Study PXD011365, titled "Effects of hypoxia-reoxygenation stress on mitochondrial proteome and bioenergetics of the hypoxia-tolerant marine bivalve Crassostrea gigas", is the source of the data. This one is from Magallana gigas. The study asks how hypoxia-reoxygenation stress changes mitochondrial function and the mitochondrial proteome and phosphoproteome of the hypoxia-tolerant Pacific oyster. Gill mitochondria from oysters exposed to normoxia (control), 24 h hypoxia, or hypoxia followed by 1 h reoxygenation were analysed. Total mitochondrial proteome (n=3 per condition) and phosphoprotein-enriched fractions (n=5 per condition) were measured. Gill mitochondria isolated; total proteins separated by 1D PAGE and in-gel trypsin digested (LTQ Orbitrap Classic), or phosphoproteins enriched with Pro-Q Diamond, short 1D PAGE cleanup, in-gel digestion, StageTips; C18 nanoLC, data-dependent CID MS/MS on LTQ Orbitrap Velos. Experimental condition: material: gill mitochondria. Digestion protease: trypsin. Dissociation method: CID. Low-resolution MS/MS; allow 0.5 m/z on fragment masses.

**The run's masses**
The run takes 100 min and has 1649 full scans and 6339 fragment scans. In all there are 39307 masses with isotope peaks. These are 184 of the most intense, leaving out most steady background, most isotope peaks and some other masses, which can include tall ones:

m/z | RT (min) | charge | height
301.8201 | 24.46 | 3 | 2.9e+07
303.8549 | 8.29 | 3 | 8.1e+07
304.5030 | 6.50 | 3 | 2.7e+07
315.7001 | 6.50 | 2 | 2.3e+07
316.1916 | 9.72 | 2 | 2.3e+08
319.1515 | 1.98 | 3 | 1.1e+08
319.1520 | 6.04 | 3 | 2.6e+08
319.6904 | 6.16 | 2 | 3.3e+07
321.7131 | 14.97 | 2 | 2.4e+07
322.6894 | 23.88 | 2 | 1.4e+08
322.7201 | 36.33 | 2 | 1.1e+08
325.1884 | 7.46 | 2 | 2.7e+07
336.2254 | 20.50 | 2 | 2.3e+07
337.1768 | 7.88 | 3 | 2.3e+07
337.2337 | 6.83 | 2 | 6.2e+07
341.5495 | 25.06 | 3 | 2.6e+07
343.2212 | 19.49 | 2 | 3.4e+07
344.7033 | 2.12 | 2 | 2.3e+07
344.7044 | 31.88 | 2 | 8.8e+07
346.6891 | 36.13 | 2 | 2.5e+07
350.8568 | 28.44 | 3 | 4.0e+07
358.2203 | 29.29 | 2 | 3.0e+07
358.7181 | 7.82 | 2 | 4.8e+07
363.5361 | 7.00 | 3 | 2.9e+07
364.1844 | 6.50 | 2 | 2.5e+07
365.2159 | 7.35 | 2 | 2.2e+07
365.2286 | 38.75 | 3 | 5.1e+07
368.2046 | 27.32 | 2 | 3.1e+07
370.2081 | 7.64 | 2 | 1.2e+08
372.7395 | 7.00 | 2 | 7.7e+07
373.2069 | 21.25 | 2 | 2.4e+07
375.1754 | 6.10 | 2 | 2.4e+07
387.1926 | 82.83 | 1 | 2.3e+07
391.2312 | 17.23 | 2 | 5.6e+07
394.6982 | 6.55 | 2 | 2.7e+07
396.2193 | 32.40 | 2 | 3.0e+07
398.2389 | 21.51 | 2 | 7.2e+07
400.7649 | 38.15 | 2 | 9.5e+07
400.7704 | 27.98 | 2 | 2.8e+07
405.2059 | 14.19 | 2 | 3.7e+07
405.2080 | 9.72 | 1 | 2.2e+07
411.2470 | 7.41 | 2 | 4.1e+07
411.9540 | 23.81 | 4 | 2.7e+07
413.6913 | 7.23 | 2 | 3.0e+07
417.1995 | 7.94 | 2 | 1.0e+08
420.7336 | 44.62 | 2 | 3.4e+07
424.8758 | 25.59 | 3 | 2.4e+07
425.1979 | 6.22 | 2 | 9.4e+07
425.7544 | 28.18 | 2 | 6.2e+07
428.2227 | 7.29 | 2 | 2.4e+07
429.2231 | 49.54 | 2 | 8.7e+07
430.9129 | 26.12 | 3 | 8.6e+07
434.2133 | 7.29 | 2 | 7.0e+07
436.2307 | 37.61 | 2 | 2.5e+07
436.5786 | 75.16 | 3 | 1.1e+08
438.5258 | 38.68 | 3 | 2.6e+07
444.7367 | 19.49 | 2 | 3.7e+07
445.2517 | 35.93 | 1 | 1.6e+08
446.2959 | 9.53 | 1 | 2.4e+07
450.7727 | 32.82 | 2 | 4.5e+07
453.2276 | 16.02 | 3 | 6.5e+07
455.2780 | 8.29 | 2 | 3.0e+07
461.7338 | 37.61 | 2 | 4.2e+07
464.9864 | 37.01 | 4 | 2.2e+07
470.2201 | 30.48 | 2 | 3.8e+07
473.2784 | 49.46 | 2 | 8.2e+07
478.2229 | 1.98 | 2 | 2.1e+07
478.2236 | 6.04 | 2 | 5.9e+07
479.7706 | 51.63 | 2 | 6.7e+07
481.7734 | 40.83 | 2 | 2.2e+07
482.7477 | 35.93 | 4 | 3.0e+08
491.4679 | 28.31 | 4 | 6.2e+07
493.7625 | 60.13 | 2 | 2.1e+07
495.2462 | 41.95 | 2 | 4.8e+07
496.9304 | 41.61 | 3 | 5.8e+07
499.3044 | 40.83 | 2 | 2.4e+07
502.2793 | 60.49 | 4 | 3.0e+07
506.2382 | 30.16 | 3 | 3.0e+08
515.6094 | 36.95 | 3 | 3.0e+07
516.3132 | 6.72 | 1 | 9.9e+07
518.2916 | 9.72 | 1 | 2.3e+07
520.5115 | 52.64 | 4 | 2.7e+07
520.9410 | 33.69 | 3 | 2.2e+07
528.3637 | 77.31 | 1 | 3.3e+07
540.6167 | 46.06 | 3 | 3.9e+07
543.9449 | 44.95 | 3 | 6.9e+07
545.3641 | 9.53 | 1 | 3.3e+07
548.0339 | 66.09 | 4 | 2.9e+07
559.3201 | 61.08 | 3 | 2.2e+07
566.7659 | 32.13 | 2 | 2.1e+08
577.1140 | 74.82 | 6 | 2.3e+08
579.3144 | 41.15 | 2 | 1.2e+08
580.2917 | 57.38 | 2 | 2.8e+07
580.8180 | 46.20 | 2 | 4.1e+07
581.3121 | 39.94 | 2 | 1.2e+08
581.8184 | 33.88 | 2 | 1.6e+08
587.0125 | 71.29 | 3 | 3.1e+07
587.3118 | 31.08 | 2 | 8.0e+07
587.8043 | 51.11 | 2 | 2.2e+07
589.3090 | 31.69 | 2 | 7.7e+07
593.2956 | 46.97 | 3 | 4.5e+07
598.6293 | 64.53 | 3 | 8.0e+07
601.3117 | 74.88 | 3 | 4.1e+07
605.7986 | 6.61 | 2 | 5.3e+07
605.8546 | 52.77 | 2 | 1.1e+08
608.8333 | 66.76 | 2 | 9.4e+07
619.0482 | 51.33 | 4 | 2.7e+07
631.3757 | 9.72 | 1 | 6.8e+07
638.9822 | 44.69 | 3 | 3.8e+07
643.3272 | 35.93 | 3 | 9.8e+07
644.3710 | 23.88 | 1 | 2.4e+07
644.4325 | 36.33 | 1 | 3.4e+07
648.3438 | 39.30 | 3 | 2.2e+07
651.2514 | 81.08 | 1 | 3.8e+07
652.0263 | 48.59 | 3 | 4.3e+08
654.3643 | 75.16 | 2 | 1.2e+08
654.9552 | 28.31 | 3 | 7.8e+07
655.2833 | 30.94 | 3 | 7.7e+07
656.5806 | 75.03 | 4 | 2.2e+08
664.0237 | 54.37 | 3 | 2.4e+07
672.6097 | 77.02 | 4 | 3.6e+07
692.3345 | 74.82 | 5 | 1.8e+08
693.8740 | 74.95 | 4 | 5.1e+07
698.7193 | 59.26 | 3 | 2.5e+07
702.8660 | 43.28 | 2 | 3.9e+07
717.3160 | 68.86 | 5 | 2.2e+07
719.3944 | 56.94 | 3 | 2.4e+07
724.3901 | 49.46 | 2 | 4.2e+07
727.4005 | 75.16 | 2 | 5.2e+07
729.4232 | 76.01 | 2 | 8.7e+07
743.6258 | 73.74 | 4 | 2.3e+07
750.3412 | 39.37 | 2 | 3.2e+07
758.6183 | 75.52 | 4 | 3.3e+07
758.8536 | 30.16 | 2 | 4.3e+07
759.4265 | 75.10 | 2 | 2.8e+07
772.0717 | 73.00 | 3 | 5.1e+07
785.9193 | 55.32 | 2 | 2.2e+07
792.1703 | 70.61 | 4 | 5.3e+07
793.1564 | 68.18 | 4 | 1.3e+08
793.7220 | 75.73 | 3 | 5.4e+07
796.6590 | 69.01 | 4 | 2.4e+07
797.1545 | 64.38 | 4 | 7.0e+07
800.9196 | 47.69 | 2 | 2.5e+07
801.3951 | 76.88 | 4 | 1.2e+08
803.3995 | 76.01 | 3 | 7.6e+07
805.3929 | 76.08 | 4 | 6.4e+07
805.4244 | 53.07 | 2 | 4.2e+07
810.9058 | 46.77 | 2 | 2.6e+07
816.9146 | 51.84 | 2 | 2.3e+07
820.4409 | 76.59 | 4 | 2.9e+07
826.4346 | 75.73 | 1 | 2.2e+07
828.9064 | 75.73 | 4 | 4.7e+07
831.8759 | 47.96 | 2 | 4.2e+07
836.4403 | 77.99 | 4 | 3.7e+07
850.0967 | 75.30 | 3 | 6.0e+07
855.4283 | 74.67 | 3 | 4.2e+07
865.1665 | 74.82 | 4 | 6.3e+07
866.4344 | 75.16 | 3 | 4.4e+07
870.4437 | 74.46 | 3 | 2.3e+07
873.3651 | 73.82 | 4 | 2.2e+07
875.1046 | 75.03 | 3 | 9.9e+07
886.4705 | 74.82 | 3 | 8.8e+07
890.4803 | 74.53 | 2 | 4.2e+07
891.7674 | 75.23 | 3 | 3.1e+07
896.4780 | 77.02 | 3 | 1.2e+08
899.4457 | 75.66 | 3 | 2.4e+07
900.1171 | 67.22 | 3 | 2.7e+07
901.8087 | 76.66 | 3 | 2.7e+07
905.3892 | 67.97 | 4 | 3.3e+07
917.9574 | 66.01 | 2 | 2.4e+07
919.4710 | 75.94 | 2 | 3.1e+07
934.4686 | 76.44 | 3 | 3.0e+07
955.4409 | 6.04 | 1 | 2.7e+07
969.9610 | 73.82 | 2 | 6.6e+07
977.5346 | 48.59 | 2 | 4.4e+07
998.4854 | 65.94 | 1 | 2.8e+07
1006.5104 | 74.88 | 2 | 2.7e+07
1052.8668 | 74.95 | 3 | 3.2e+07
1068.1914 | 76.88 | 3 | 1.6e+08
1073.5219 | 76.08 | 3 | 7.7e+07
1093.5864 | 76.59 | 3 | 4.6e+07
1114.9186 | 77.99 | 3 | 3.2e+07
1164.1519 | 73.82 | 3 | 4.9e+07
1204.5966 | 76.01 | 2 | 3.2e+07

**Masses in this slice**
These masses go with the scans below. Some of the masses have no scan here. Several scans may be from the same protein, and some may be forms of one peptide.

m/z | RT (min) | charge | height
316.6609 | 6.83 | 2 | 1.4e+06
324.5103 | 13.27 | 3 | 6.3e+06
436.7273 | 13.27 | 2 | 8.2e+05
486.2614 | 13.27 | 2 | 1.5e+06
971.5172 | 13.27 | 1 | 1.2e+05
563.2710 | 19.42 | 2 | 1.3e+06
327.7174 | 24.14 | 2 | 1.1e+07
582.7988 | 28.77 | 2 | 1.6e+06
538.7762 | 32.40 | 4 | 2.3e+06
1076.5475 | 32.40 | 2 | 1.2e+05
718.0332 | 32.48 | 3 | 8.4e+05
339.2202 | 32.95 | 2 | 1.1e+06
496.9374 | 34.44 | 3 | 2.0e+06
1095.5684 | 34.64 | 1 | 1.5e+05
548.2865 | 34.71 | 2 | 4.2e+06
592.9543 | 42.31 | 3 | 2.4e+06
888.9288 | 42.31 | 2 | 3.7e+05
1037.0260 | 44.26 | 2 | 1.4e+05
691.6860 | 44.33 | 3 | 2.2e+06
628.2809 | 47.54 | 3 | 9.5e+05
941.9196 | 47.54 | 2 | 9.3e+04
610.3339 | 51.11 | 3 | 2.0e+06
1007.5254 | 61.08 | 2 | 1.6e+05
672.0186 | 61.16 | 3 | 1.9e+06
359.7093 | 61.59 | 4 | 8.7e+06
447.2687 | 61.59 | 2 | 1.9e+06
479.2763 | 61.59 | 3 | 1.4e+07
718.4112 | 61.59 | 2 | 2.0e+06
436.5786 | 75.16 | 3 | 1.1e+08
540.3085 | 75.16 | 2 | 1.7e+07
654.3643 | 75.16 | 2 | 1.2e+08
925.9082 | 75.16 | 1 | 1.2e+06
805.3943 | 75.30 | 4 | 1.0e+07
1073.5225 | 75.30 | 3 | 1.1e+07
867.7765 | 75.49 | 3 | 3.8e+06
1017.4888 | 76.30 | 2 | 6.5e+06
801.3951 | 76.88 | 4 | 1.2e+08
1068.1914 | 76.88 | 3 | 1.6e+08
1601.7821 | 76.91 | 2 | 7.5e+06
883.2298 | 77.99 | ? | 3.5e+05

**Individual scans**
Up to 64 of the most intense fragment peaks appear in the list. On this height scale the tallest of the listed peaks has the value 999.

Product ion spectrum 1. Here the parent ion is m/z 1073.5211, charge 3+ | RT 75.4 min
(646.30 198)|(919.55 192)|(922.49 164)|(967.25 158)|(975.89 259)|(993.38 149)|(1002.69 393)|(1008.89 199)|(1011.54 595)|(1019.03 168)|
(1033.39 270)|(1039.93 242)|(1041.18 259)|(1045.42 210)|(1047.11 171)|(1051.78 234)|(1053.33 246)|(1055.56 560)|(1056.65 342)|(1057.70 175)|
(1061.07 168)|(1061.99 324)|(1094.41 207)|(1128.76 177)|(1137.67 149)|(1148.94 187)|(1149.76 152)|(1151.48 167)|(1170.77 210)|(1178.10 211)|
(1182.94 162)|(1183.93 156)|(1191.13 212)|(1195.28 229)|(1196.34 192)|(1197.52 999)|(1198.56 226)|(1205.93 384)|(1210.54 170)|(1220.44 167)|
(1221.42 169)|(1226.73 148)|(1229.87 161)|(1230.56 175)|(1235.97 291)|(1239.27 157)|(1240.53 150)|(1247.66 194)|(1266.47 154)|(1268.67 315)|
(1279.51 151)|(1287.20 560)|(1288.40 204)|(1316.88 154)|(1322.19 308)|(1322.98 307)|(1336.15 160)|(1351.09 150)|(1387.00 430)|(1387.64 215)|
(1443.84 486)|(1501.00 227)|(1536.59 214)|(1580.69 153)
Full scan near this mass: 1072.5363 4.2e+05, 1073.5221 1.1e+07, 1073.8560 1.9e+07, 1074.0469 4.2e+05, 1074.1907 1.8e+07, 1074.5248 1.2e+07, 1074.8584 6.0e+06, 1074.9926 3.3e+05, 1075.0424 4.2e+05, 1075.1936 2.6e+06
Assigned peaks: y6 = 646.30, y8 +YL = 922.49, y9 +A = 993.38, y11 +GM(ox) = 1197.52, y12 +A = 1268.67, y22++ = 1210.54, b14 = 1580.69, b17++ +GEA = 919.55, b18++ +I = 975.89, b19++ +A = 1011.54, b20++ +G = 1039.93, b22++ +M(ox)A = 1148.94, b23++ +Y = 1230.56, b24++ +L = 1287.20, b26++ +AE = 1387.00, b27++ +L = 1443.84, b29++ +DA = 1536.59, y11 13C = 1198.56
ID: VLTEAGTKEDEYMIGEAIAGM(ox)AYLAELDAK
How sure: almost certain, 99%
Protein: Uncharacterized protein (A0A8W8M9W7, Magallana gigas)

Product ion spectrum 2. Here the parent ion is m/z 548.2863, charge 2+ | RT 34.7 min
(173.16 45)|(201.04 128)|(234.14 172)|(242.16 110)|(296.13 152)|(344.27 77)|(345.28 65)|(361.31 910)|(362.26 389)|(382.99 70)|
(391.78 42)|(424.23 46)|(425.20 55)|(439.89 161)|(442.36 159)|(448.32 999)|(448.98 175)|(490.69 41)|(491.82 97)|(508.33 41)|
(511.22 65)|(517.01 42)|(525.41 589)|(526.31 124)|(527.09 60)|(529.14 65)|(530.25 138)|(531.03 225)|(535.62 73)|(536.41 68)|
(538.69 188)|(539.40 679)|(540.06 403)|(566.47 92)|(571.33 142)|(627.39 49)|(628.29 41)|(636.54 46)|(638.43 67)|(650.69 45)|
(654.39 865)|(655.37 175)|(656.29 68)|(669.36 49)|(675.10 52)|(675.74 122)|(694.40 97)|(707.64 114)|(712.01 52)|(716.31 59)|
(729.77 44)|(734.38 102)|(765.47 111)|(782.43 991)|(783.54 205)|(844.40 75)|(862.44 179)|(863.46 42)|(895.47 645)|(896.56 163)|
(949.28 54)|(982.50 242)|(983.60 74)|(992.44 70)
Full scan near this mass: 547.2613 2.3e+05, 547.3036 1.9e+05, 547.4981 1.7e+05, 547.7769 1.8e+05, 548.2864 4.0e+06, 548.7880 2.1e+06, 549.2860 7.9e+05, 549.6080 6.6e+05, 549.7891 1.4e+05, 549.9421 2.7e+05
Assigned peaks: y2 +SK = 234.14, y3 +Q = 362.26, y4 +Y = 525.41, y5 +E = 654.39, y6 +Q = 782.43, y6++ = 391.78, y7 +L = 895.47, y7++ = 448.32, y8 +S = 982.50, y8++ = 491.82, b2 +LS = 201.04, b4 +LQ = 442.36, b5 +E = 571.33, b6 +Y = 734.38, b7 +Q = 862.44, y3-H2O = 344.27, y4-NH3 = 508.33, b3-H2O = 296.13, b4-H2O = 424.23, b4-NH3 = 425.20, b6-H2O = 716.31, b7-H2O = 844.40, a2 = 173.16, parent-H2O++ = 539.40, y4 13C = 526.31, y5 13C = 655.37, y6 13C = 783.54, b7 13C = 863.46, y7 13C = 896.56, y8 13C = 983.60
ID: LSLQEYQSK
How sure: almost certain, 99%
Protein: Succinate--CoA ligase [GDP-forming] subunit beta, mitochondrial (A0A8W8LVV8, Magallana gigas)

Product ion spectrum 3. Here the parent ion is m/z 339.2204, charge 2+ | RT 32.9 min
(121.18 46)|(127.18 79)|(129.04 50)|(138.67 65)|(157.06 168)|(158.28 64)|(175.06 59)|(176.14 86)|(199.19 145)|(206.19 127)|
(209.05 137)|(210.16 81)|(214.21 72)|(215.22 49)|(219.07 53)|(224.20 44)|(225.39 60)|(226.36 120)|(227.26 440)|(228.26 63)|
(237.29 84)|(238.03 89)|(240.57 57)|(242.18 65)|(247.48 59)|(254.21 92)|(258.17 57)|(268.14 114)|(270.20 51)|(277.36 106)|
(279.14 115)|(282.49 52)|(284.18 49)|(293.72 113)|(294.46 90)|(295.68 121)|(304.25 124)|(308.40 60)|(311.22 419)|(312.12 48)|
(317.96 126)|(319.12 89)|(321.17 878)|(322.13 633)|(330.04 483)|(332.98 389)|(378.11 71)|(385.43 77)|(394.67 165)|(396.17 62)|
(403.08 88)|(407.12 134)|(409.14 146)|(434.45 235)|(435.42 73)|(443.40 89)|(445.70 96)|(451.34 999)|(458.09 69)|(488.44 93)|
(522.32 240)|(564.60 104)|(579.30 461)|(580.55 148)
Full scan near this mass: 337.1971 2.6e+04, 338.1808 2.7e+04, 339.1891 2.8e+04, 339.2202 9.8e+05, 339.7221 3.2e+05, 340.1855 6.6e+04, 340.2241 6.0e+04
Assigned peaks: nothing assigned
ID: unknown

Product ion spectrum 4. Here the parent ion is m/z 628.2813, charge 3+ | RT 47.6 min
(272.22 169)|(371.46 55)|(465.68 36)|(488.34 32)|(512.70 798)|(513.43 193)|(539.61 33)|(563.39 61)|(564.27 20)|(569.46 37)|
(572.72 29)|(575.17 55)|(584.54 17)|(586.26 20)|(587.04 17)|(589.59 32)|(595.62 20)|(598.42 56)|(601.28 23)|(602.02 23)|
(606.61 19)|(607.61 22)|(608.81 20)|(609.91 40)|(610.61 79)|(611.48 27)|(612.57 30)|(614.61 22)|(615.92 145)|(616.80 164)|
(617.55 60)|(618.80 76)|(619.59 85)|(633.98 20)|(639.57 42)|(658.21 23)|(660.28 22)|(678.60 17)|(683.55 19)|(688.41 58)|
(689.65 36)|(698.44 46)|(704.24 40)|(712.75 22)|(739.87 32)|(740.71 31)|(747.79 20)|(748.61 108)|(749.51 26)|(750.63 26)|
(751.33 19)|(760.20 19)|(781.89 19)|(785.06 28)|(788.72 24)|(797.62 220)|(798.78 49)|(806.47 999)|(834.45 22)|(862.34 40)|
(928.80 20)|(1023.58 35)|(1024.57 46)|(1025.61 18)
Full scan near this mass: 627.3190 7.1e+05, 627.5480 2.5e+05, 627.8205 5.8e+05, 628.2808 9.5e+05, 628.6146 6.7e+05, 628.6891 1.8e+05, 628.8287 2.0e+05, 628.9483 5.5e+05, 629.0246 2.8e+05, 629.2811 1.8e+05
Assigned peaks: y2 +PR = 272.22, y4 +TD = 488.34, y6 +AE = 688.41, b7 = 834.45, b10++ +DDM = 598.42, b12++ +AE = 698.44, b14++ +TD = 806.47, b14-H2O++ = 797.62
ID: QKEVFAMDDMAETDPR
How sure: highly likely, 90%
Protein: Succinate--CoA ligase [GDP-forming] subunit beta, mitochondrial (A0A8W8LVV8, Magallana gigas)

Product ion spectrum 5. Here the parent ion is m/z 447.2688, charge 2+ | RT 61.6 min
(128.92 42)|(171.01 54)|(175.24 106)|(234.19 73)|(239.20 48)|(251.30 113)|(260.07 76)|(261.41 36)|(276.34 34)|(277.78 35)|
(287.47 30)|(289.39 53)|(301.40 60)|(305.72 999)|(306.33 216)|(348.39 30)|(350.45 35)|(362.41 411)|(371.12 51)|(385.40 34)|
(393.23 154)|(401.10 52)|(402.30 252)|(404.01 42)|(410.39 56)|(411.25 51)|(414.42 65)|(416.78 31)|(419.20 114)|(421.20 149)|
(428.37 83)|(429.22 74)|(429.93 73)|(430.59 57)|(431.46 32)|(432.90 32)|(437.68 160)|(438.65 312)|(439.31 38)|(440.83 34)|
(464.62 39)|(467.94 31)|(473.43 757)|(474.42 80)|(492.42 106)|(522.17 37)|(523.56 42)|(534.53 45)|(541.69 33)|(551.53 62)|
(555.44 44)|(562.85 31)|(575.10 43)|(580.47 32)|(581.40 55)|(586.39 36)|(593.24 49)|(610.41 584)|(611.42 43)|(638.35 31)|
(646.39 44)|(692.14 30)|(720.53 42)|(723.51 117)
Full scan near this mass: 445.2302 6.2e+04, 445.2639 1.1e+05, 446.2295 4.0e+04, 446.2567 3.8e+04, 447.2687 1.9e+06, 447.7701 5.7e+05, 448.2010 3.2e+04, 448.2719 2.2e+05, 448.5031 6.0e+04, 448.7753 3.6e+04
Assigned peaks: y1 +R = 175.24, y3 +IN = 402.30, y4 +A = 473.43, y5 +H = 610.41, y5++ = 305.72, y6 +I = 723.51, y6++ = 362.41, b4 = 421.20, b5 +A = 492.42, parent-H2O++ = 438.65, y4 13C = 474.42, y5 13C = 611.42
ID: GLIHAINR
How sure: almost certain, 99%
Protein: Uncharacterized protein (A0A8W8M9W7, Magallana gigas)

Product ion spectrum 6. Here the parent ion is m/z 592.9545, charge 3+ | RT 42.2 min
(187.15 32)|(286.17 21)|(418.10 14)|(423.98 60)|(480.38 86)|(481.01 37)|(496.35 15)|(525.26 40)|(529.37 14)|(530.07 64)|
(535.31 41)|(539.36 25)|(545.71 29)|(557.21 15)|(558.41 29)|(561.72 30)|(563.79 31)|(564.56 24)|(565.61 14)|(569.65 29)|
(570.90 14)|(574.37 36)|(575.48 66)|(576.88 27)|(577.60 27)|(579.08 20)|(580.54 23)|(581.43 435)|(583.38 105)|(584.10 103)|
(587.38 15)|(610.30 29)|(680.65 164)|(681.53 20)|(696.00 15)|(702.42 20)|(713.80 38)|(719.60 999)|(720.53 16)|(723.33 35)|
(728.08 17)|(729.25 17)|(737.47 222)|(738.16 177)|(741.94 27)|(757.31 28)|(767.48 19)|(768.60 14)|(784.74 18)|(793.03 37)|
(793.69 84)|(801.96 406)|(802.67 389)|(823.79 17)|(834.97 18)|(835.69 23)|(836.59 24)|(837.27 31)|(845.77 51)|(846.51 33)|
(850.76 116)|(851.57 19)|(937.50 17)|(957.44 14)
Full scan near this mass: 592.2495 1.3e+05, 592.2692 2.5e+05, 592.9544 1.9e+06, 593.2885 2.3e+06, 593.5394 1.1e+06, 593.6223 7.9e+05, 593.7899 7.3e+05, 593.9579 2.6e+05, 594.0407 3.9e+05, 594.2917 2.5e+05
Assigned peaks: y7 = 846.51, y7++ = 423.98, y8++ +I = 480.38, y9++ +V = 530.07, y11++ +WD = 680.65, y12++ +N = 737.47, b13++ = 738.16, b14-NH3++ or y13-NH3++ = 793.69, y13++ or b14++ = 801.96
ID: SSENWDVISNNEVKR
How sure: almost certain, 99%
Protein: Malate dehydrogenase (A0A8W8NNY1, Magallana gigas)

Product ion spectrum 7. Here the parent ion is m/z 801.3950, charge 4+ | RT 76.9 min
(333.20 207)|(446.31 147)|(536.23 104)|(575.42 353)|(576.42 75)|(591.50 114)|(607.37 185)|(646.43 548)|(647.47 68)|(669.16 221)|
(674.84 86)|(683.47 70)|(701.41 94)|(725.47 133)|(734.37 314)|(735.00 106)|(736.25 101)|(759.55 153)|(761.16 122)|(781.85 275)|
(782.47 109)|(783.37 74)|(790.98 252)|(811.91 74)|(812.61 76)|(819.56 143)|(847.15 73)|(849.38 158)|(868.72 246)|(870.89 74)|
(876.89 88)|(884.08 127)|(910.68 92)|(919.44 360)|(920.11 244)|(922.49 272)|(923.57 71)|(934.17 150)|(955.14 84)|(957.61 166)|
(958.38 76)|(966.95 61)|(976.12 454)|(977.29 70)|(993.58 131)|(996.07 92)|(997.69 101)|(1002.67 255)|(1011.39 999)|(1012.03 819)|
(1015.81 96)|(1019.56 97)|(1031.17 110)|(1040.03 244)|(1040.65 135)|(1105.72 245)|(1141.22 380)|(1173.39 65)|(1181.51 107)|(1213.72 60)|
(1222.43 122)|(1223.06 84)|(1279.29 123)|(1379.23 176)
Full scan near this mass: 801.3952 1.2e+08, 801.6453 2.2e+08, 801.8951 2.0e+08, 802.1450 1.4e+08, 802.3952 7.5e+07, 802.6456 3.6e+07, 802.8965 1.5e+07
Compared with scan 1, this peptide measures about 15.99 Da lighter. Shared peaks include that scan's b17++, b18++, b19++, b20++, y6, y8 and y9. Shifted by that mass, divided by the ion's charge: scan 1's b22++ to 1141.22, b23++ to 1223.06, b24++ to 1279.29, b26++ to 1379.23, y11 to 1181.51.
Assigned peaks: y3 +DAK = 333.20, y4 +L = 446.31, y5 +E = 575.42, y6 +A = 646.43, y7 +L = 759.55, y8 +Y = 922.49, y9 +A = 993.58, y11 +GM = 1181.51, y11++ = 591.50, y13++ +IA = 683.47, y16++ +GEA = 811.91, y17++ +I = 868.72, y18++ +M = 934.17, y19++ +Y = 1015.81, y28+++ = 997.69, b12++ = 669.16, b13++ +M = 734.37, b14++ +I = 790.98, b15++ +G = 819.56, b16++ +E = 884.08, b17++ +A = 919.44, b18++ +I = 976.12, b19++ +A = 1011.39, b20++ +G = 1040.03, b21++ +M = 1105.72, b22++ +A = 1141.22, b23++ +Y = 1223.06, b24++ +L = 1279.29, b26++ +AE = 1379.23, b8-H2O = 782.47, b17-H2O++ = 910.68, b18-H2O++ = 966.95, b19-H2O++ = 1002.67, b20-H2O++ = 1031.17, b23-H2O++ = 1213.72, y5 13C = 576.42, y6 13C = 647.47, y8 13C = 923.57
ID: VLTEAGTKEDEYMIGEAIAGMAYLAELDAK
How sure: almost certain, 99%
Protein: Uncharacterized protein (A0A8W8M9W7, Magallana gigas)

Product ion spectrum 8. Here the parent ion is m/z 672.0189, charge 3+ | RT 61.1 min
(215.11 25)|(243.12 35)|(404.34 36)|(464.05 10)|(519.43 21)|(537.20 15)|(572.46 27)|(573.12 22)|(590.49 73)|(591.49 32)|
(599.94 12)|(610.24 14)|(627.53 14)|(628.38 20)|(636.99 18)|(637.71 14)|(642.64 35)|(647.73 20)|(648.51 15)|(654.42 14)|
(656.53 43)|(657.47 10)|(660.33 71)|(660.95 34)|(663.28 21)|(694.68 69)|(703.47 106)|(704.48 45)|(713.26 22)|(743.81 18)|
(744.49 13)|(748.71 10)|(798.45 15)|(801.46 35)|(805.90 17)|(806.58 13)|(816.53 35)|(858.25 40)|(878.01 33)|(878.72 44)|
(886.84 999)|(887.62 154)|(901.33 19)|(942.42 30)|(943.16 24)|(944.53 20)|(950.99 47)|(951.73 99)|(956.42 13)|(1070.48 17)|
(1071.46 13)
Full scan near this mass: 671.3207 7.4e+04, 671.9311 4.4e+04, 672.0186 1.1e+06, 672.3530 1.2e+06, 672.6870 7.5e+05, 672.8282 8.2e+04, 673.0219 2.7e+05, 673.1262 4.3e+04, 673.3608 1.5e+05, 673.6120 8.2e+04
Assigned peaks: y4 = 404.34, y5 +D = 519.43, y6 +A = 590.49, y7 +L = 703.47, y8 +I = 816.53, y9 +Q = 944.53, y13++ = 694.68, y16++ +NNV = 858.25, y17++ +G = 886.84, y18++ +E = 950.99, b2 +LE = 243.12, b9 = 942.42, b12++ +KQI = 656.53, a2 = 215.11, y6 13C = 591.49, y7 13C = 704.48
ID: LEGNNVDEAKQILADSGLK
How sure: almost certain, 99%
Protein: Succinate--CoA ligase [GDP-forming] subunit beta, mitochondrial (A0A8W8LVV8, Magallana gigas)

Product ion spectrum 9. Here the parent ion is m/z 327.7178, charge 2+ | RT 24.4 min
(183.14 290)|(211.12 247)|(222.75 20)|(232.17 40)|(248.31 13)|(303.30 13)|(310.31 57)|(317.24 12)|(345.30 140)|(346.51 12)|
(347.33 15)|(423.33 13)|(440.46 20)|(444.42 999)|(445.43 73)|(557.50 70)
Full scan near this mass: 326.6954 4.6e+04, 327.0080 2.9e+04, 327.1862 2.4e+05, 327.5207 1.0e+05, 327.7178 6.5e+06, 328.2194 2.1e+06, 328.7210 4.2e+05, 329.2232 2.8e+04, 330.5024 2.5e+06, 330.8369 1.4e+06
Assigned peaks: nothing assigned
ID: no reliable match

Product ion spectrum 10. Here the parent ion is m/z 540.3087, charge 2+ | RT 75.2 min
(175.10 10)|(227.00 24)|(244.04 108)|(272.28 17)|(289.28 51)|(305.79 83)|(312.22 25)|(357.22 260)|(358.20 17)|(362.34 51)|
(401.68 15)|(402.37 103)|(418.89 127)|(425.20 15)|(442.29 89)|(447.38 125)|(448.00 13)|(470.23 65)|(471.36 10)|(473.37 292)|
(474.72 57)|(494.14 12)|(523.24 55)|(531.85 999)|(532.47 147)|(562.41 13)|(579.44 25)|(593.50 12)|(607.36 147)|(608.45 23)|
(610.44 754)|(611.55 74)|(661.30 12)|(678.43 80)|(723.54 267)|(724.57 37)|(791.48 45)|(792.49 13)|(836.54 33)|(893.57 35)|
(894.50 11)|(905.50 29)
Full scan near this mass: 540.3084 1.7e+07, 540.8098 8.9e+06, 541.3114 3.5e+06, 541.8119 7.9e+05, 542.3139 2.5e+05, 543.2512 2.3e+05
Against scan 5, the neutral mass is about 186.08 Da heavier. The peaks in common include scan 5's y3, y4, y5, y5++, y6 and y6++. Shifted by that mass: scan 5's b4 to 607.36 (b5 here), b5 to 678.43 (b6 here).
Assigned peaks: y2 +NR = 289.28, y3 +I = 402.37, y4 +A = 473.37, y5 +H = 610.44, y5++ = 305.79, y6 +I = 723.54, y6++ = 362.34, y7 +L = 836.54, y7++ = 418.89, y8 +G = 893.57, y8++ = 447.38, b2 +WG = 244.04, b3 +L = 357.22, b4 +I = 470.23, b5 +H = 607.36, b6 +A = 678.43, b7 +I = 791.48, b8 +N = 905.50, a4 = 442.29, a5 = 579.44, b3 13C = 358.20, b4 13C = 471.36, b5 13C = 608.45, y5 13C = 611.55, y6 13C = 724.57, b7 13C = 792.49, y8 13C = 894.50
ID: WGLIHAINR
How sure: almost certain, 99%
Protein: Uncharacterized protein (A0A8W8M9W7, Magallana gigas)

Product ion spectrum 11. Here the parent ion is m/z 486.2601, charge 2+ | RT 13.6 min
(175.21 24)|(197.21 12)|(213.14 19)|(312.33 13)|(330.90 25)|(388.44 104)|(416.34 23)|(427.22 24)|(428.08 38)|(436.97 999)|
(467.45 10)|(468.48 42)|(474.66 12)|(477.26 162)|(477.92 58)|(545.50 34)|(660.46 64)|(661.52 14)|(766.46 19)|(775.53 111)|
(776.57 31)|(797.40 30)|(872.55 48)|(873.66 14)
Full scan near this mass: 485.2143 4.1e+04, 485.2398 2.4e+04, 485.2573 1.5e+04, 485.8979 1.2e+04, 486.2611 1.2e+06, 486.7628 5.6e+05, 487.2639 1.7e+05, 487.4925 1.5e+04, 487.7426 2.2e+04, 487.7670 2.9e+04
Assigned peaks: y1 +R = 175.21, y3 +LK = 416.34, y4 +E = 545.50, y5 +D = 660.46, y5++ = 330.90, y6 +D = 775.53, y6++ = 388.44, y7 +P = 872.55, y7++ = 436.97, b2 +VP = 197.21, b4 +DD = 427.22, b7 +ELK = 797.40, parent-H2O++ = 477.26, y5 13C = 661.52, y6 13C = 776.57, y7 13C = 873.66
ID: VPDDELKR
How sure: almost certain, 99%
Protein: Uncharacterized protein (A0A8W8M9W7, Magallana gigas)

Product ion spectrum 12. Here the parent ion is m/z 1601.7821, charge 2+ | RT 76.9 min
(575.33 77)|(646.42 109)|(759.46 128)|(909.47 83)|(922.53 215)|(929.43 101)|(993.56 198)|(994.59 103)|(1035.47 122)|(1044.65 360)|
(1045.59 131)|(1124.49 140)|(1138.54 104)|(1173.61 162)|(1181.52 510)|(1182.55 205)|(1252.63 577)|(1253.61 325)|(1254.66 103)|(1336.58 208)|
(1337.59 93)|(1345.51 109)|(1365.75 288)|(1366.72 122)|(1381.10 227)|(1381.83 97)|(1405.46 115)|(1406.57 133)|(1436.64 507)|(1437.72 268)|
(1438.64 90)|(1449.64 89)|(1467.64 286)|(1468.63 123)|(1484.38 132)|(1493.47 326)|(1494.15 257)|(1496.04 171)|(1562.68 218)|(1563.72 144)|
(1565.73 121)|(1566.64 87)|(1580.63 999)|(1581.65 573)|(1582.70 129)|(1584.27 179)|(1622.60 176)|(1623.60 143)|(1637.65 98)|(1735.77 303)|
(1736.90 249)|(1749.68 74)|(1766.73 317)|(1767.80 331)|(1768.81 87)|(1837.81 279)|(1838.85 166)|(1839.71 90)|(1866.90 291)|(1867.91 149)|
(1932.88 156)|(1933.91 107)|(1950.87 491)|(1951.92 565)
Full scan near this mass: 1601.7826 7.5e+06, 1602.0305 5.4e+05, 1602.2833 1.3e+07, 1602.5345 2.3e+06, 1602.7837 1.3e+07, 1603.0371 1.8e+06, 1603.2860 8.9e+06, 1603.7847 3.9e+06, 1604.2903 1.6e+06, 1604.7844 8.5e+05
The same neutral mass as scan 7, in a different charge state and at about the same time. Recurring here: scan 7's y5, y6, y7, y8, y9 and y11.
Assigned peaks: y5 = 575.33, y6 +A = 646.42, y7 +L = 759.46, y8 +Y = 922.53, y9 +A = 993.56, y10 +M = 1124.49, y11 +G = 1181.52, y12 +A = 1252.63, y13 +I = 1365.75, y14 +A = 1436.64, y15 +E = 1565.73, y17 +IG = 1735.77, y18 +M = 1866.90, y26++ = 1381.10, b9 = 929.43, b10 +D = 1044.65, b11 +E = 1173.61, b12 +Y = 1336.58, b13 +M = 1467.64, b14 +I = 1580.63, b15 +G = 1637.65, b16 +E = 1766.73, b17 +A = 1837.81, b18 +I = 1950.87, b28++ = 1493.47, b13-H2O = 1449.64, b14-H2O = 1562.68, b16-NH3 = 1749.68, b18-H2O = 1932.88, y9 13C = 994.59, b10 13C = 1045.59, y11 13C = 1182.55, y12 13C = 1253.61, b12 13C = 1337.59, y13 13C = 1366.72, y14 13C = 1437.72, b13 13C = 1468.63, y15 13C = 1566.64, b14 13C = 1581.65, y17 13C = 1736.90, b16 13C = 1767.80, b17 13C = 1838.85, y18 13C = 1867.91, b18 13C = 1951.92
ID: VLTEAGTKEDEYMIGEAIAGMAYLAELDAK
How sure: almost certain, 99%
Protein: Uncharacterized protein (A0A8W8M9W7, Magallana gigas)

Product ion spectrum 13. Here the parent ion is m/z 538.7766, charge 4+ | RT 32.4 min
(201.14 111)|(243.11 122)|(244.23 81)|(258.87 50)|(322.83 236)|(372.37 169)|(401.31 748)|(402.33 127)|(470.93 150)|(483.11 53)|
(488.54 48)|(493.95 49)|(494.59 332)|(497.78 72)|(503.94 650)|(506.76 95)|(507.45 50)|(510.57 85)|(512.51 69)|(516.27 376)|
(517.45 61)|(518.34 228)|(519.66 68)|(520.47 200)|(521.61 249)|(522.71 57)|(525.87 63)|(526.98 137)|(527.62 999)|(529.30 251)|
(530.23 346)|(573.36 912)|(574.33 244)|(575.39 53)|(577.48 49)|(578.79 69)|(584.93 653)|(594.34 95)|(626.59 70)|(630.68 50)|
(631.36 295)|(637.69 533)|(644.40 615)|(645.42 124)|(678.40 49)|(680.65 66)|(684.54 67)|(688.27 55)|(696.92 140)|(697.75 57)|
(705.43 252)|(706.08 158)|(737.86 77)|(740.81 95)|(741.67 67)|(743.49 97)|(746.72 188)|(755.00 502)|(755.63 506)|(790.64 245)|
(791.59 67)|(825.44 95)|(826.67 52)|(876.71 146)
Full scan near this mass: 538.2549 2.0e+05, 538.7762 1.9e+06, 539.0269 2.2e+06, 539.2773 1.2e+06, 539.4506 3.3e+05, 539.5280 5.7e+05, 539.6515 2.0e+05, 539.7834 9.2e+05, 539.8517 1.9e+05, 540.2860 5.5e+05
Assigned peaks: y3 +PER = 401.31, y4 +D = 516.27, y4++ = 258.87, y5 +G = 573.36, y6 +A = 644.40, y6++ = 322.83, y7 +V = 743.49, y14+++ = 529.30, y17+++ +EPV = 637.69, b2 +NQ = 243.11, b7 = 825.44, b12++ = 705.43, b13++ +V = 755.00, b13+++ = 503.94, b14++ +A = 790.64, b14+++ = 527.62, b16++ +GD = 876.71, b16+++ = 584.93, b9-H2O++ = 525.87, y7++ or b3 = 372.37, b8++ or b12+++ = 470.93, y3 13C = 402.33, y4 13C = 517.45, y5 13C = 574.33, y6 13C = 645.42
ID: NQEPVEKDKEVLVAGDPER
How sure: almost certain, 99%
Protein: a variant or close relative of Malate dehydrogenase (A0A8W8NNY1, Magallana gigas)

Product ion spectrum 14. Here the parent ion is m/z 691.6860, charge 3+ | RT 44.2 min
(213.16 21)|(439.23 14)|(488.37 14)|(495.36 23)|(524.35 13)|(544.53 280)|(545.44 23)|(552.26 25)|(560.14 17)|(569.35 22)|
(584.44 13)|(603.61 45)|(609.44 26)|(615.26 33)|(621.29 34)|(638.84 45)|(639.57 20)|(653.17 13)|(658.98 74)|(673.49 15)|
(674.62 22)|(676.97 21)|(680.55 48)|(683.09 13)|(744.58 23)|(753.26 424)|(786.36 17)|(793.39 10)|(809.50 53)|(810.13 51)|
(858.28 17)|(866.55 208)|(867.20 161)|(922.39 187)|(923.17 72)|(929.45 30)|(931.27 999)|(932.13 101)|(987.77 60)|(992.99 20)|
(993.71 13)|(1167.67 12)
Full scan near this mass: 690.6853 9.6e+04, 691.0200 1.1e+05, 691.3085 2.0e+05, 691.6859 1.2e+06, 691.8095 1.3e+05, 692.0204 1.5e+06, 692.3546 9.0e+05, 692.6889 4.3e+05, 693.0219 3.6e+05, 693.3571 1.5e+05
Assigned peaks: y8++ = 495.36, y11++ +ASE = 638.84, y13++ +NN = 753.26, y14++ +L = 809.50, y15++ +N = 866.55, y16++ +E = 931.27, y16+++ = 621.29, y17++ +L = 987.77, y17+++ = 658.98, b2 +VL = 213.16, b5 +ENL = 569.35, b5-NH3 = 552.26, y16-NH3++ or y16-H2O++ = 922.39
ID: VLENLNNASEERTDVLEK
How sure: almost certain, 99%
Protein: Tropomyosin (Q95WY0, Magallana gigas)

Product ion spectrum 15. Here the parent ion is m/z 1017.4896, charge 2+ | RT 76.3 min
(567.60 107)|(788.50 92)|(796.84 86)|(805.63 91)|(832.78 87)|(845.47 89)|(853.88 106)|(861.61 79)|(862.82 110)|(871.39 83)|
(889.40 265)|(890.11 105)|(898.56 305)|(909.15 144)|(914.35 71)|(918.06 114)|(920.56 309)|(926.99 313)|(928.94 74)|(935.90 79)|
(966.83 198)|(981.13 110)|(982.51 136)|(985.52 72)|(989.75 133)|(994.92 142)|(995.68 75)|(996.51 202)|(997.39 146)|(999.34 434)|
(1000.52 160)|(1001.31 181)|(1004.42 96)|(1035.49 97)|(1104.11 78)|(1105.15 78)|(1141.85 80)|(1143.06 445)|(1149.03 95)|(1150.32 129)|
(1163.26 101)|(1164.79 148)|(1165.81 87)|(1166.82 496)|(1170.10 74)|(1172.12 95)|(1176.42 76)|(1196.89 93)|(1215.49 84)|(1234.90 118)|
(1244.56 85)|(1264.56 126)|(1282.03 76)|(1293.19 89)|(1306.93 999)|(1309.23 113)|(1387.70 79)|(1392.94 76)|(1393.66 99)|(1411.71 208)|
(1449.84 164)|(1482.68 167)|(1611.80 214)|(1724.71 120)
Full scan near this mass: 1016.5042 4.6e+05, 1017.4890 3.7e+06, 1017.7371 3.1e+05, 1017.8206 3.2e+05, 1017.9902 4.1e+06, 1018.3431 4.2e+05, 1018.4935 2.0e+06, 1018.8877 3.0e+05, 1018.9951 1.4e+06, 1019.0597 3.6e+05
Assigned peaks: y8 = 871.39, y9 +Q = 999.34, y17++ = 935.90, b8 = 920.56, b9 +D = 1035.49, b11 +QT = 1264.56, b12 +F = 1411.71, b13 +A = 1482.68, b14 +E = 1611.80, b15 +L = 1724.71, b16++ +A = 898.56, y9-NH3 = 982.51, b12-H2O = 1393.66, b17++ or y17-H2O++ = 926.99, y9 13C = 1000.52
ID: YKAISDELDQTFAELAGY
How sure: almost certain, 99%
Protein: Tropomyosin (Q95WY0, Magallana gigas)

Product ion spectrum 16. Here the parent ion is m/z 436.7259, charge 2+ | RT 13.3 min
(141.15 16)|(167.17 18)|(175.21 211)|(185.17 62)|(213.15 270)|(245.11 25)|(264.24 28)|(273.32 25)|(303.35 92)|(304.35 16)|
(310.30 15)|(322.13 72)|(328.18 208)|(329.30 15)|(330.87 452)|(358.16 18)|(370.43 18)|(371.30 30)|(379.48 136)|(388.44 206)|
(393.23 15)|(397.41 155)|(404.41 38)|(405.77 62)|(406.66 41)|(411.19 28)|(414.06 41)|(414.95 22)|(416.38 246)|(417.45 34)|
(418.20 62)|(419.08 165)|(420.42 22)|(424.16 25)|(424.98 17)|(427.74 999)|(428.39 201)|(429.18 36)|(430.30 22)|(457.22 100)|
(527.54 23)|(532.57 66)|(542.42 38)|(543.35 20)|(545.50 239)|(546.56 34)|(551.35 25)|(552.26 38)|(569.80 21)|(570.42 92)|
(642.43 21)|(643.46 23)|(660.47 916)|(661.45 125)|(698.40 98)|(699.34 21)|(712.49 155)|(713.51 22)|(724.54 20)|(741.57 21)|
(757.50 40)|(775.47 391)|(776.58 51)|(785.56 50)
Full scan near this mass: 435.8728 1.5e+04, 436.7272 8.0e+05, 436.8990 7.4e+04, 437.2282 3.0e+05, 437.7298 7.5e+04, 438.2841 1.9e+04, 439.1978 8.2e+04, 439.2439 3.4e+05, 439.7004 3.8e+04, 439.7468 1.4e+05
Compared with scan 11, the neutral mass is about 99.07 Da lighter. The two peak together, so the shorter may have broken off the longer in the ion source. The peaks in common include scan 11's y1, y3, y4, y5, y5++, y6 and y6++. Moved by the same mass: that scan's b4 to 328.18 (b3 here), b7 to 698.40 (b6 here).
Assigned peaks: y1 +R = 175.21, y2 +K = 303.35, y3 +L = 416.38, y4 +E = 545.50, y4++ = 273.32, y5 +D = 660.47, y5++ = 330.87, y6 +D = 775.47, y6++ = 388.44, b2 +PD = 213.15, b3 +D = 328.18, b4 +E = 457.22, b5 +L = 570.42, b6 +K = 698.40, y5-H2O = 642.43, y5-NH3 = 643.46, y6-H2O = 757.50, y6-H2O++ = 379.48, b5-H2O = 552.26, a2 = 185.17, parent-H2O++ = 427.74, y3 13C = 417.45, y4 13C = 546.56, y5 13C = 661.45, b6 13C = 699.34, y6 13C = 776.58
ID: PDDELKR
How sure: almost certain, 99%
Protein: Uncharacterized protein (A0A8W8M9W7, Magallana gigas)

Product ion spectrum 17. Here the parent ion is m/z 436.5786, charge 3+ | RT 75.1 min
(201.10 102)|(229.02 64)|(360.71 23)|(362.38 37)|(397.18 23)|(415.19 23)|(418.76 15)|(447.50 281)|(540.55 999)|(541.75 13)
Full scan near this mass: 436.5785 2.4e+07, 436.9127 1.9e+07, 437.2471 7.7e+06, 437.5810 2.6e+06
Assigned peaks: y6++ = 362.38, y8++ +GL = 447.50, y9++ +W = 540.55, y9+++ = 360.71, b2 +DL = 229.02, b3 +W = 415.19, b3-H2O = 397.18, a2 = 201.10
ID: DLWGLIHAINR
How sure: highly likely, 90%
Protein: Uncharacterized protein (A0A8W8M9W7, Magallana gigas)

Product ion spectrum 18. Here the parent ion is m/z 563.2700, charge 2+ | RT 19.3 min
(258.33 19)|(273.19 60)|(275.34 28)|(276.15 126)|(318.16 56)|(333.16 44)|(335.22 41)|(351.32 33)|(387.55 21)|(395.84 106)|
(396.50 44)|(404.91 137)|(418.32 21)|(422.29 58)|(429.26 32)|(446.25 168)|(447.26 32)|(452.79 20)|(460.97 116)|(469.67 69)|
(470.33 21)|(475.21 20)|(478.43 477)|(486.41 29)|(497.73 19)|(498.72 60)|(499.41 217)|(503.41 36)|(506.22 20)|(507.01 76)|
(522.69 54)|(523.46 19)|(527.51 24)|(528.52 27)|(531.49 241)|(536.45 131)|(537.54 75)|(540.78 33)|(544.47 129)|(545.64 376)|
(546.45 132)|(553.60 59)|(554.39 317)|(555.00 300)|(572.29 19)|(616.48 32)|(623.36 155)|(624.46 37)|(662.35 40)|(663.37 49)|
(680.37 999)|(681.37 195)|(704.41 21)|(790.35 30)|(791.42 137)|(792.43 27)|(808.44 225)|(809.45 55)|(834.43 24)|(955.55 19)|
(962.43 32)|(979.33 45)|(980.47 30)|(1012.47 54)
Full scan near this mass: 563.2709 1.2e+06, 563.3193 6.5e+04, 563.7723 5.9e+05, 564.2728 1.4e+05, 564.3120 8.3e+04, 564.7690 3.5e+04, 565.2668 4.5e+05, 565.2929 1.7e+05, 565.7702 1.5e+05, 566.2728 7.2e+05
Assigned peaks: y2 +QK = 275.34, y3 +M(ox) = 422.29, y4 +N = 536.45, y5 +S = 623.36, y6 +G = 680.37, y7 +Q = 808.44, y7++ = 404.91, y8 +F = 955.55, y8++ = 478.43, y9 +G = 1012.47, b3 +LGF = 318.16, b4 +Q = 446.25, b5 +G = 503.41, b7 +SN = 704.41, y6-H2O = 662.35, y6-NH3 = 663.37, y7-H2O = 790.35, y7-NH3 = 791.42, y7-H2O++ = 395.84, b4-NH3 = 429.26, b6-H2O = 572.29, b8-NH3 = 834.43, b9-NH3 = 962.43, a4 = 418.32, parent-H2O++ = 554.39, b4 13C = 447.26, y5 13C = 624.46, y6 13C = 681.37, y7-NH3 13C = 792.43, y7 13C = 809.45
ID: LGFQGSNM(ox)QK
How sure: almost certain, 99%
Protein: Succinate--CoA ligase [GDP-forming] subunit beta, mitochondrial (A0A8W8LVV8, Magallana gigas)

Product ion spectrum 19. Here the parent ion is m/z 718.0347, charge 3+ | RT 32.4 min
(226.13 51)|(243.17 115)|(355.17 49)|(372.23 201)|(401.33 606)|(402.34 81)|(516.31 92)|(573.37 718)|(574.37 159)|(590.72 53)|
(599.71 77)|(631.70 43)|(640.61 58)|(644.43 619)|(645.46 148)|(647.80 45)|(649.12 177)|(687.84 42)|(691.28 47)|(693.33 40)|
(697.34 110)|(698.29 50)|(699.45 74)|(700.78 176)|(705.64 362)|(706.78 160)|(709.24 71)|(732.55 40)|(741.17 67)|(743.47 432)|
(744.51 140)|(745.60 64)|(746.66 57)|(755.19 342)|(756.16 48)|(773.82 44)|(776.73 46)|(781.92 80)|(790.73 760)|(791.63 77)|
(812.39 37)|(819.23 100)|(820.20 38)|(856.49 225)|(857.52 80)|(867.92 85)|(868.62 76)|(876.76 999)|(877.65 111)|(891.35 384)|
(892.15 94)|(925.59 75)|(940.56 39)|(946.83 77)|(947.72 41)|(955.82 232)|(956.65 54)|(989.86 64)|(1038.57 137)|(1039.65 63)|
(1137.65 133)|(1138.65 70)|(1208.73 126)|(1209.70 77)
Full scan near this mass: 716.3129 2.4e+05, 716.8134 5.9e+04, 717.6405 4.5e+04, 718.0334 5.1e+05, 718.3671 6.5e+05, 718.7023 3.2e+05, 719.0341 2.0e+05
Same neutral mass as scan 13, in a different charge state and at about the same time. Shared peaks include that scan's b13++, b14++, b16++, y3, y4, y5, y6 and y7.
Assigned peaks: y3 +PER = 401.33, y4 +D = 516.31, y5 +G = 573.37, y6 +A = 644.43, y7 +V = 743.47, y8 +L = 856.49, y16++ = 891.35, y17++ +E = 955.82, b2 +NQ = 243.17, b3 +E = 372.23, b6 +PVE = 697.34, b8 +KD = 940.56, b11++ +KEV = 649.12, b12++ +L = 705.64, b13++ +V = 755.19, b14++ +A = 790.73, b15++ +G = 819.23, b16++ +D = 876.76, b2-NH3 = 226.13, b3-NH3 = 355.17, y3 13C = 402.34, y5 13C = 574.37, y6 13C = 645.46, b6 13C = 698.29, y7 13C = 744.51, y8 13C = 857.52
ID: NQEPVEKDKEVLVAGDPER
How sure: almost certain, 99%
Protein: a variant or close relative of Malate dehydrogenase (A0A8W8NNY1, Magallana gigas)

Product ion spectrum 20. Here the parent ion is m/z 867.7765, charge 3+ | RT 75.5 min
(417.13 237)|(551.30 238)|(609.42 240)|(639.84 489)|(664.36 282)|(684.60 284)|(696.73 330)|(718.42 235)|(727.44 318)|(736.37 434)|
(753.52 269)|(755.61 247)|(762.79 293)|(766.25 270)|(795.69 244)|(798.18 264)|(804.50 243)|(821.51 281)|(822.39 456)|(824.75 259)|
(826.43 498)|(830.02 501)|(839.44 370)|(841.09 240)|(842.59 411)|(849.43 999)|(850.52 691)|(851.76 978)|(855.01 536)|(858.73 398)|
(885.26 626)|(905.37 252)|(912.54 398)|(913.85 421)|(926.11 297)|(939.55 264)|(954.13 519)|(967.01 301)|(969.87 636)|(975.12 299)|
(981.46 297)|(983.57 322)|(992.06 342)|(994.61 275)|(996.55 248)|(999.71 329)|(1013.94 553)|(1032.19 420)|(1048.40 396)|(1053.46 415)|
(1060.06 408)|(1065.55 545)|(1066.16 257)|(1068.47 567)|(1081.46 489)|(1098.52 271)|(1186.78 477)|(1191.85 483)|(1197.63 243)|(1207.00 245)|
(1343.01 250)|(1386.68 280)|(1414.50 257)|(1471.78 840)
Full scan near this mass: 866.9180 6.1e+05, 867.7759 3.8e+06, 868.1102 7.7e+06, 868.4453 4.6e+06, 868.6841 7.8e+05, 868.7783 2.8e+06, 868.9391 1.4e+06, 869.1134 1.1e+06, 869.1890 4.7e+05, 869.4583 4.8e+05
Assigned peaks: nothing assigned
ID: no confident match

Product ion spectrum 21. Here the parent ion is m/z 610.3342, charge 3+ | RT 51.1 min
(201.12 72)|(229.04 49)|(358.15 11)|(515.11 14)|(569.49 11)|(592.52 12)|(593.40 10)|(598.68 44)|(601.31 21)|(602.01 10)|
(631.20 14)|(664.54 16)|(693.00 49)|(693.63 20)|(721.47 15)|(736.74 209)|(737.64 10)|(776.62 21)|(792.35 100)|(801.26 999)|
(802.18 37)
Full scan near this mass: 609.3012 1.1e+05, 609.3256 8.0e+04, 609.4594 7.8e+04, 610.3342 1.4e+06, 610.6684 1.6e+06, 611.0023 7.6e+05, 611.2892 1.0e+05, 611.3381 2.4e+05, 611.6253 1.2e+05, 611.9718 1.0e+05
Assigned peaks: y13++ = 693.00, y14++ +S = 736.74, b2 +DI = 229.04, b6 = 601.31, b15-H2O++ = 776.62, a2 = 201.12, y15-H2O++ or y15-NH3++ = 792.35, y15++ or b8 = 801.26
ID: DIESGVTVSDKEPVILK
How sure: highly likely, 90%
Protein: Malate dehydrogenase (A0A8W8NNY1, Magallana gigas)

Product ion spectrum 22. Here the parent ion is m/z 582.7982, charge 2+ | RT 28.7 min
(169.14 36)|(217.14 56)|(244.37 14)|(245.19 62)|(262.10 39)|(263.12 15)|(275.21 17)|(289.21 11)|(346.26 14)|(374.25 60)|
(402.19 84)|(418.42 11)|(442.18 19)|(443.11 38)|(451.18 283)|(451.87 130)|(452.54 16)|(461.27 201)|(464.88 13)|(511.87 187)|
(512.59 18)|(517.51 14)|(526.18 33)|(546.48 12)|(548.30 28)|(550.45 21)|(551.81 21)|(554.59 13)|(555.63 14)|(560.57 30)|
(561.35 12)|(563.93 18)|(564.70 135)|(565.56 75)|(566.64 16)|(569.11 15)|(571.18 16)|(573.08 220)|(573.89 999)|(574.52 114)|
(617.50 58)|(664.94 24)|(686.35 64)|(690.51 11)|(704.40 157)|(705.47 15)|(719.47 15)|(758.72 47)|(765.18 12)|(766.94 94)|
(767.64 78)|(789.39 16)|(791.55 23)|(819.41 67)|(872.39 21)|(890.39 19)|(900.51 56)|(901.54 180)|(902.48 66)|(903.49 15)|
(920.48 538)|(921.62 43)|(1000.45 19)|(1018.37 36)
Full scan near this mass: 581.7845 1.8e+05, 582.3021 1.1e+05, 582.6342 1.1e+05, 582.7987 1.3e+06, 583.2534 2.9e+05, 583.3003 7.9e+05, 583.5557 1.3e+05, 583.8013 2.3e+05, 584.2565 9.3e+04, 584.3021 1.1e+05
Assigned peaks: y2 +QK = 275.21, y3 +V = 374.25, y6 +GVS = 617.50, y7 +S = 704.40, y8 +D = 819.41, y9 +T = 920.48, y10++ +M = 526.18, b2 +LM = 245.19, b5 +TDS = 548.30, b10 = 1018.37, y9-H2O++ = 451.87, b9-H2O = 872.39, a2 = 217.14, y4 or b4 = 461.27, parent-H2O++ = 573.89, y7 13C = 705.47, y9 13C = 921.62
ID: LMTDSGVSVQK
How sure: almost certain, 99%
Protein: Succinate--CoA ligase [GDP-forming] subunit beta, mitochondrial (A0A8W8LVV8, Magallana gigas)

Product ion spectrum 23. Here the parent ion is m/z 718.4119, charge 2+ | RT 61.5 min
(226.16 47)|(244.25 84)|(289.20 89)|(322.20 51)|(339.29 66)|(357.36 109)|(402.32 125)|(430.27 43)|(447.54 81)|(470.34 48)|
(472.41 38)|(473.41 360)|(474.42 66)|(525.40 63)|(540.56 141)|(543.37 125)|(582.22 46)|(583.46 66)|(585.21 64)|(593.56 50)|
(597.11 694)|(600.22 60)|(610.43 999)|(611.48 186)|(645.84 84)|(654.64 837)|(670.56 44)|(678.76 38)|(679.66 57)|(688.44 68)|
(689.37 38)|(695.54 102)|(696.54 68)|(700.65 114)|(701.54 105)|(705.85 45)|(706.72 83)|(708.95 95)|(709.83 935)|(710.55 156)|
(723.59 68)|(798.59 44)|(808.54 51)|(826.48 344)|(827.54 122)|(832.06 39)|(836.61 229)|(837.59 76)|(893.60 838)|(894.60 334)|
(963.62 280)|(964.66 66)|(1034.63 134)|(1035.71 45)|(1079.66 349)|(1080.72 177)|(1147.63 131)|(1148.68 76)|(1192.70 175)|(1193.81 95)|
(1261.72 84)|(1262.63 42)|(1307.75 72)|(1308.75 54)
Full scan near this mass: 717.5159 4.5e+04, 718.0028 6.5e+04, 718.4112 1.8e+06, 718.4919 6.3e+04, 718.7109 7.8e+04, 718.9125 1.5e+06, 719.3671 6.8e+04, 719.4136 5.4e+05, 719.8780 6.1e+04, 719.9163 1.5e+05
Compared with scan 17, the neutral mass is about 128.10 Da heavier. Recurring here: scan 17's y8++ and y9++. Moved by the same mass: that scan's b2 to 357.36 (b3 here), b3 to 543.37 (b4 here).
Assigned peaks: y2 +NR = 289.20, y3 +I = 402.32, y4 +A = 473.41, y5 +H = 610.43, y6 +I = 723.59, y7 +L = 836.61, y8 +G = 893.60, y8++ = 447.54, y9 +W = 1079.66, y9++ = 540.56, y10 +L = 1192.70, y10++ = 597.11, y11 +D = 1307.75, y11++ = 654.64, b2 +KD = 244.25, b3 +L = 357.36, b4 +W = 543.37, b7 +GLI = 826.48, b8 +H = 963.62, b9 +A = 1034.63, b10 +I = 1147.63, b11 +N = 1261.72, b2-H2O = 226.16, b3-H2O = 339.29, b4-H2O = 525.40, b5-NH3 = 583.46, b6-H2O = 695.54, b7-H2O = 808.54, a7 = 798.59, parent-H2O++ = 709.83, y4 13C = 474.42, y5 13C = 611.48, b7 13C = 827.54, y7 13C = 837.59, y8 13C = 894.60, b8 13C = 964.66, b9 13C = 1035.71, y9 13C = 1080.72, b10 13C = 1148.68, y10 13C = 1193.81, b11 13C = 1262.63, y11 13C = 1308.75
ID: KDLWGLIHAINR
How sure: almost certain, 99%
Protein: Uncharacterized protein (A0A8W8M9W7, Magallana gigas)

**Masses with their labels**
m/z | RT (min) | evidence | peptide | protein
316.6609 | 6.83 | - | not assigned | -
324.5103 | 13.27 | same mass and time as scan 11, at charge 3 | VPDDELKR | Uncharacterized protein (A0A8W8M9W7)
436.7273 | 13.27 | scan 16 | PDDELKR | Uncharacterized protein (A0A8W8M9W7)
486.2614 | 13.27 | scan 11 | VPDDELKR | Uncharacterized protein (A0A8W8M9W7)
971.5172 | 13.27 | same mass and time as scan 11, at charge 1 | VPDDELKR | Uncharacterized protein (A0A8W8M9W7)
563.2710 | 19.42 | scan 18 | LGFQGSNM(ox)QK | Succinate--CoA ligase [GDP-forming] subunit beta, mitochondrial (A0A8W8LVV8)
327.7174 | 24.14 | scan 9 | not assigned | -
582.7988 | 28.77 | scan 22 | LMTDSGVSVQK | Succinate--CoA ligase [GDP-forming] subunit beta, mitochondrial (A0A8W8LVV8)
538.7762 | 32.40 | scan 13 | NQEPVEKDKEVLVAGDPER | a variant or close relative of Malate dehydrogenase (A0A8W8NNY1)
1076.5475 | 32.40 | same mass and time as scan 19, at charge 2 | NQEPVEKDKEVLVAGDPER | a variant or close relative of Malate dehydrogenase (A0A8W8NNY1)
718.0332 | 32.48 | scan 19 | NQEPVEKDKEVLVAGDPER | a variant or close relative of Malate dehydrogenase (A0A8W8NNY1)
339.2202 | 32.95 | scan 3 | not assigned | -
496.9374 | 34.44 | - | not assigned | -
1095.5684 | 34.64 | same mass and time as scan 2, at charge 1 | LSLQEYQSK | Succinate--CoA ligase [GDP-forming] subunit beta, mitochondrial (A0A8W8LVV8)
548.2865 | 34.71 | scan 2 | LSLQEYQSK | Succinate--CoA ligase [GDP-forming] subunit beta, mitochondrial (A0A8W8LVV8)
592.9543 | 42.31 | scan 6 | SSENWDVISNNEVKR | Malate dehydrogenase (A0A8W8NNY1)
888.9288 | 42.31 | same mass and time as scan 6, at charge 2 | SSENWDVISNNEVKR | Malate dehydrogenase (A0A8W8NNY1)
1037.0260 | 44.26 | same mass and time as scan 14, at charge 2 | VLENLNNASEERTDVLEK | Tropomyosin (Q95WY0)
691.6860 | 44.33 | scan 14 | VLENLNNASEERTDVLEK | Tropomyosin (Q95WY0)
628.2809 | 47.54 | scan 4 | QKEVFAMDDMAETDPR | Succinate--CoA ligase [GDP-forming] subunit beta, mitochondrial (A0A8W8LVV8)
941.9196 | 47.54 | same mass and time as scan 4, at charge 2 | QKEVFAMDDMAETDPR | Succinate--CoA ligase [GDP-forming] subunit beta, mitochondrial (A0A8W8LVV8)
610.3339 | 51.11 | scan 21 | DIESGVTVSDKEPVILK | Malate dehydrogenase (A0A8W8NNY1)
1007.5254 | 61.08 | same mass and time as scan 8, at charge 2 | LEGNNVDEAKQILADSGLK | Succinate--CoA ligase [GDP-forming] subunit beta, mitochondrial (A0A8W8LVV8)
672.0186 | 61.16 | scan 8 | LEGNNVDEAKQILADSGLK | Succinate--CoA ligase [GDP-forming] subunit beta, mitochondrial (A0A8W8LVV8)
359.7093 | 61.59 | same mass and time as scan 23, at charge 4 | KDLWGLIHAINR | Uncharacterized protein (A0A8W8M9W7)
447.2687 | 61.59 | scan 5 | GLIHAINR | Uncharacterized protein (A0A8W8M9W7)
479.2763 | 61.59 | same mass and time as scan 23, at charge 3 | KDLWGLIHAINR | Uncharacterized protein (A0A8W8M9W7)
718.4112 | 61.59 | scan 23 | KDLWGLIHAINR | Uncharacterized protein (A0A8W8M9W7)
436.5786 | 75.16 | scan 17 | DLWGLIHAINR | Uncharacterized protein (A0A8W8M9W7)
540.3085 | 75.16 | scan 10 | WGLIHAINR | Uncharacterized protein (A0A8W8M9W7)
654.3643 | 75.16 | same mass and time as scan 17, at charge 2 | DLWGLIHAINR | Uncharacterized protein (A0A8W8M9W7)
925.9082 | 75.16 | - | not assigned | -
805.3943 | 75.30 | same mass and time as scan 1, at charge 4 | VLTEAGTKEDEYMIGEAIAGM(ox)AYLAELDAK | Uncharacterized protein (A0A8W8M9W7)
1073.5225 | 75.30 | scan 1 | VLTEAGTKEDEYMIGEAIAGM(ox)AYLAELDAK | Uncharacterized protein (A0A8W8M9W7)
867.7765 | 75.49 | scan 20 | not assigned | -
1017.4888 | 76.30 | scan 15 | YKAISDELDQTFAELAGY | Tropomyosin (Q95WY0)
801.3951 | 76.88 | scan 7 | VLTEAGTKEDEYMIGEAIAGMAYLAELDAK | Uncharacterized protein (A0A8W8M9W7)
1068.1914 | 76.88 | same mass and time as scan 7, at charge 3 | VLTEAGTKEDEYMIGEAIAGMAYLAELDAK | Uncharacterized protein (A0A8W8M9W7)
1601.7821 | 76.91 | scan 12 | VLTEAGTKEDEYMIGEAIAGMAYLAELDAK | Uncharacterized protein (A0A8W8M9W7)
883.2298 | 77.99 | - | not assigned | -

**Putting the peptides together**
- Scans 1, 5, 7, 10, 11, 12, 16, 17 and 23: 7 peptides of Uncharacterized protein (A0A8W8M9W7, Magallana gigas). These scans cover residues 206-213 and 220-261 of its 388 residues.
- Scans 2, 4, 8, 18 and 22: 5 peptides of Succinate--CoA ligase [GDP-forming] subunit beta, mitochondrial (A0A8W8LVV8, Magallana gigas). These scans cover residues 42-50, 52-62, 215-224, 274-289 and 397-415 of its 436 residues.
- Scans 6, 13, 19 and 21: 3 peptides of Malate dehydrogenase (A0A8W8NNY1, Magallana gigas) or of its close relatives.
- Scans 14 and 15: 2 peptides of Tropomyosin (Q95WY0, Magallana gigas). These scans cover residues 78-95 and 216-233 of its 233 residues.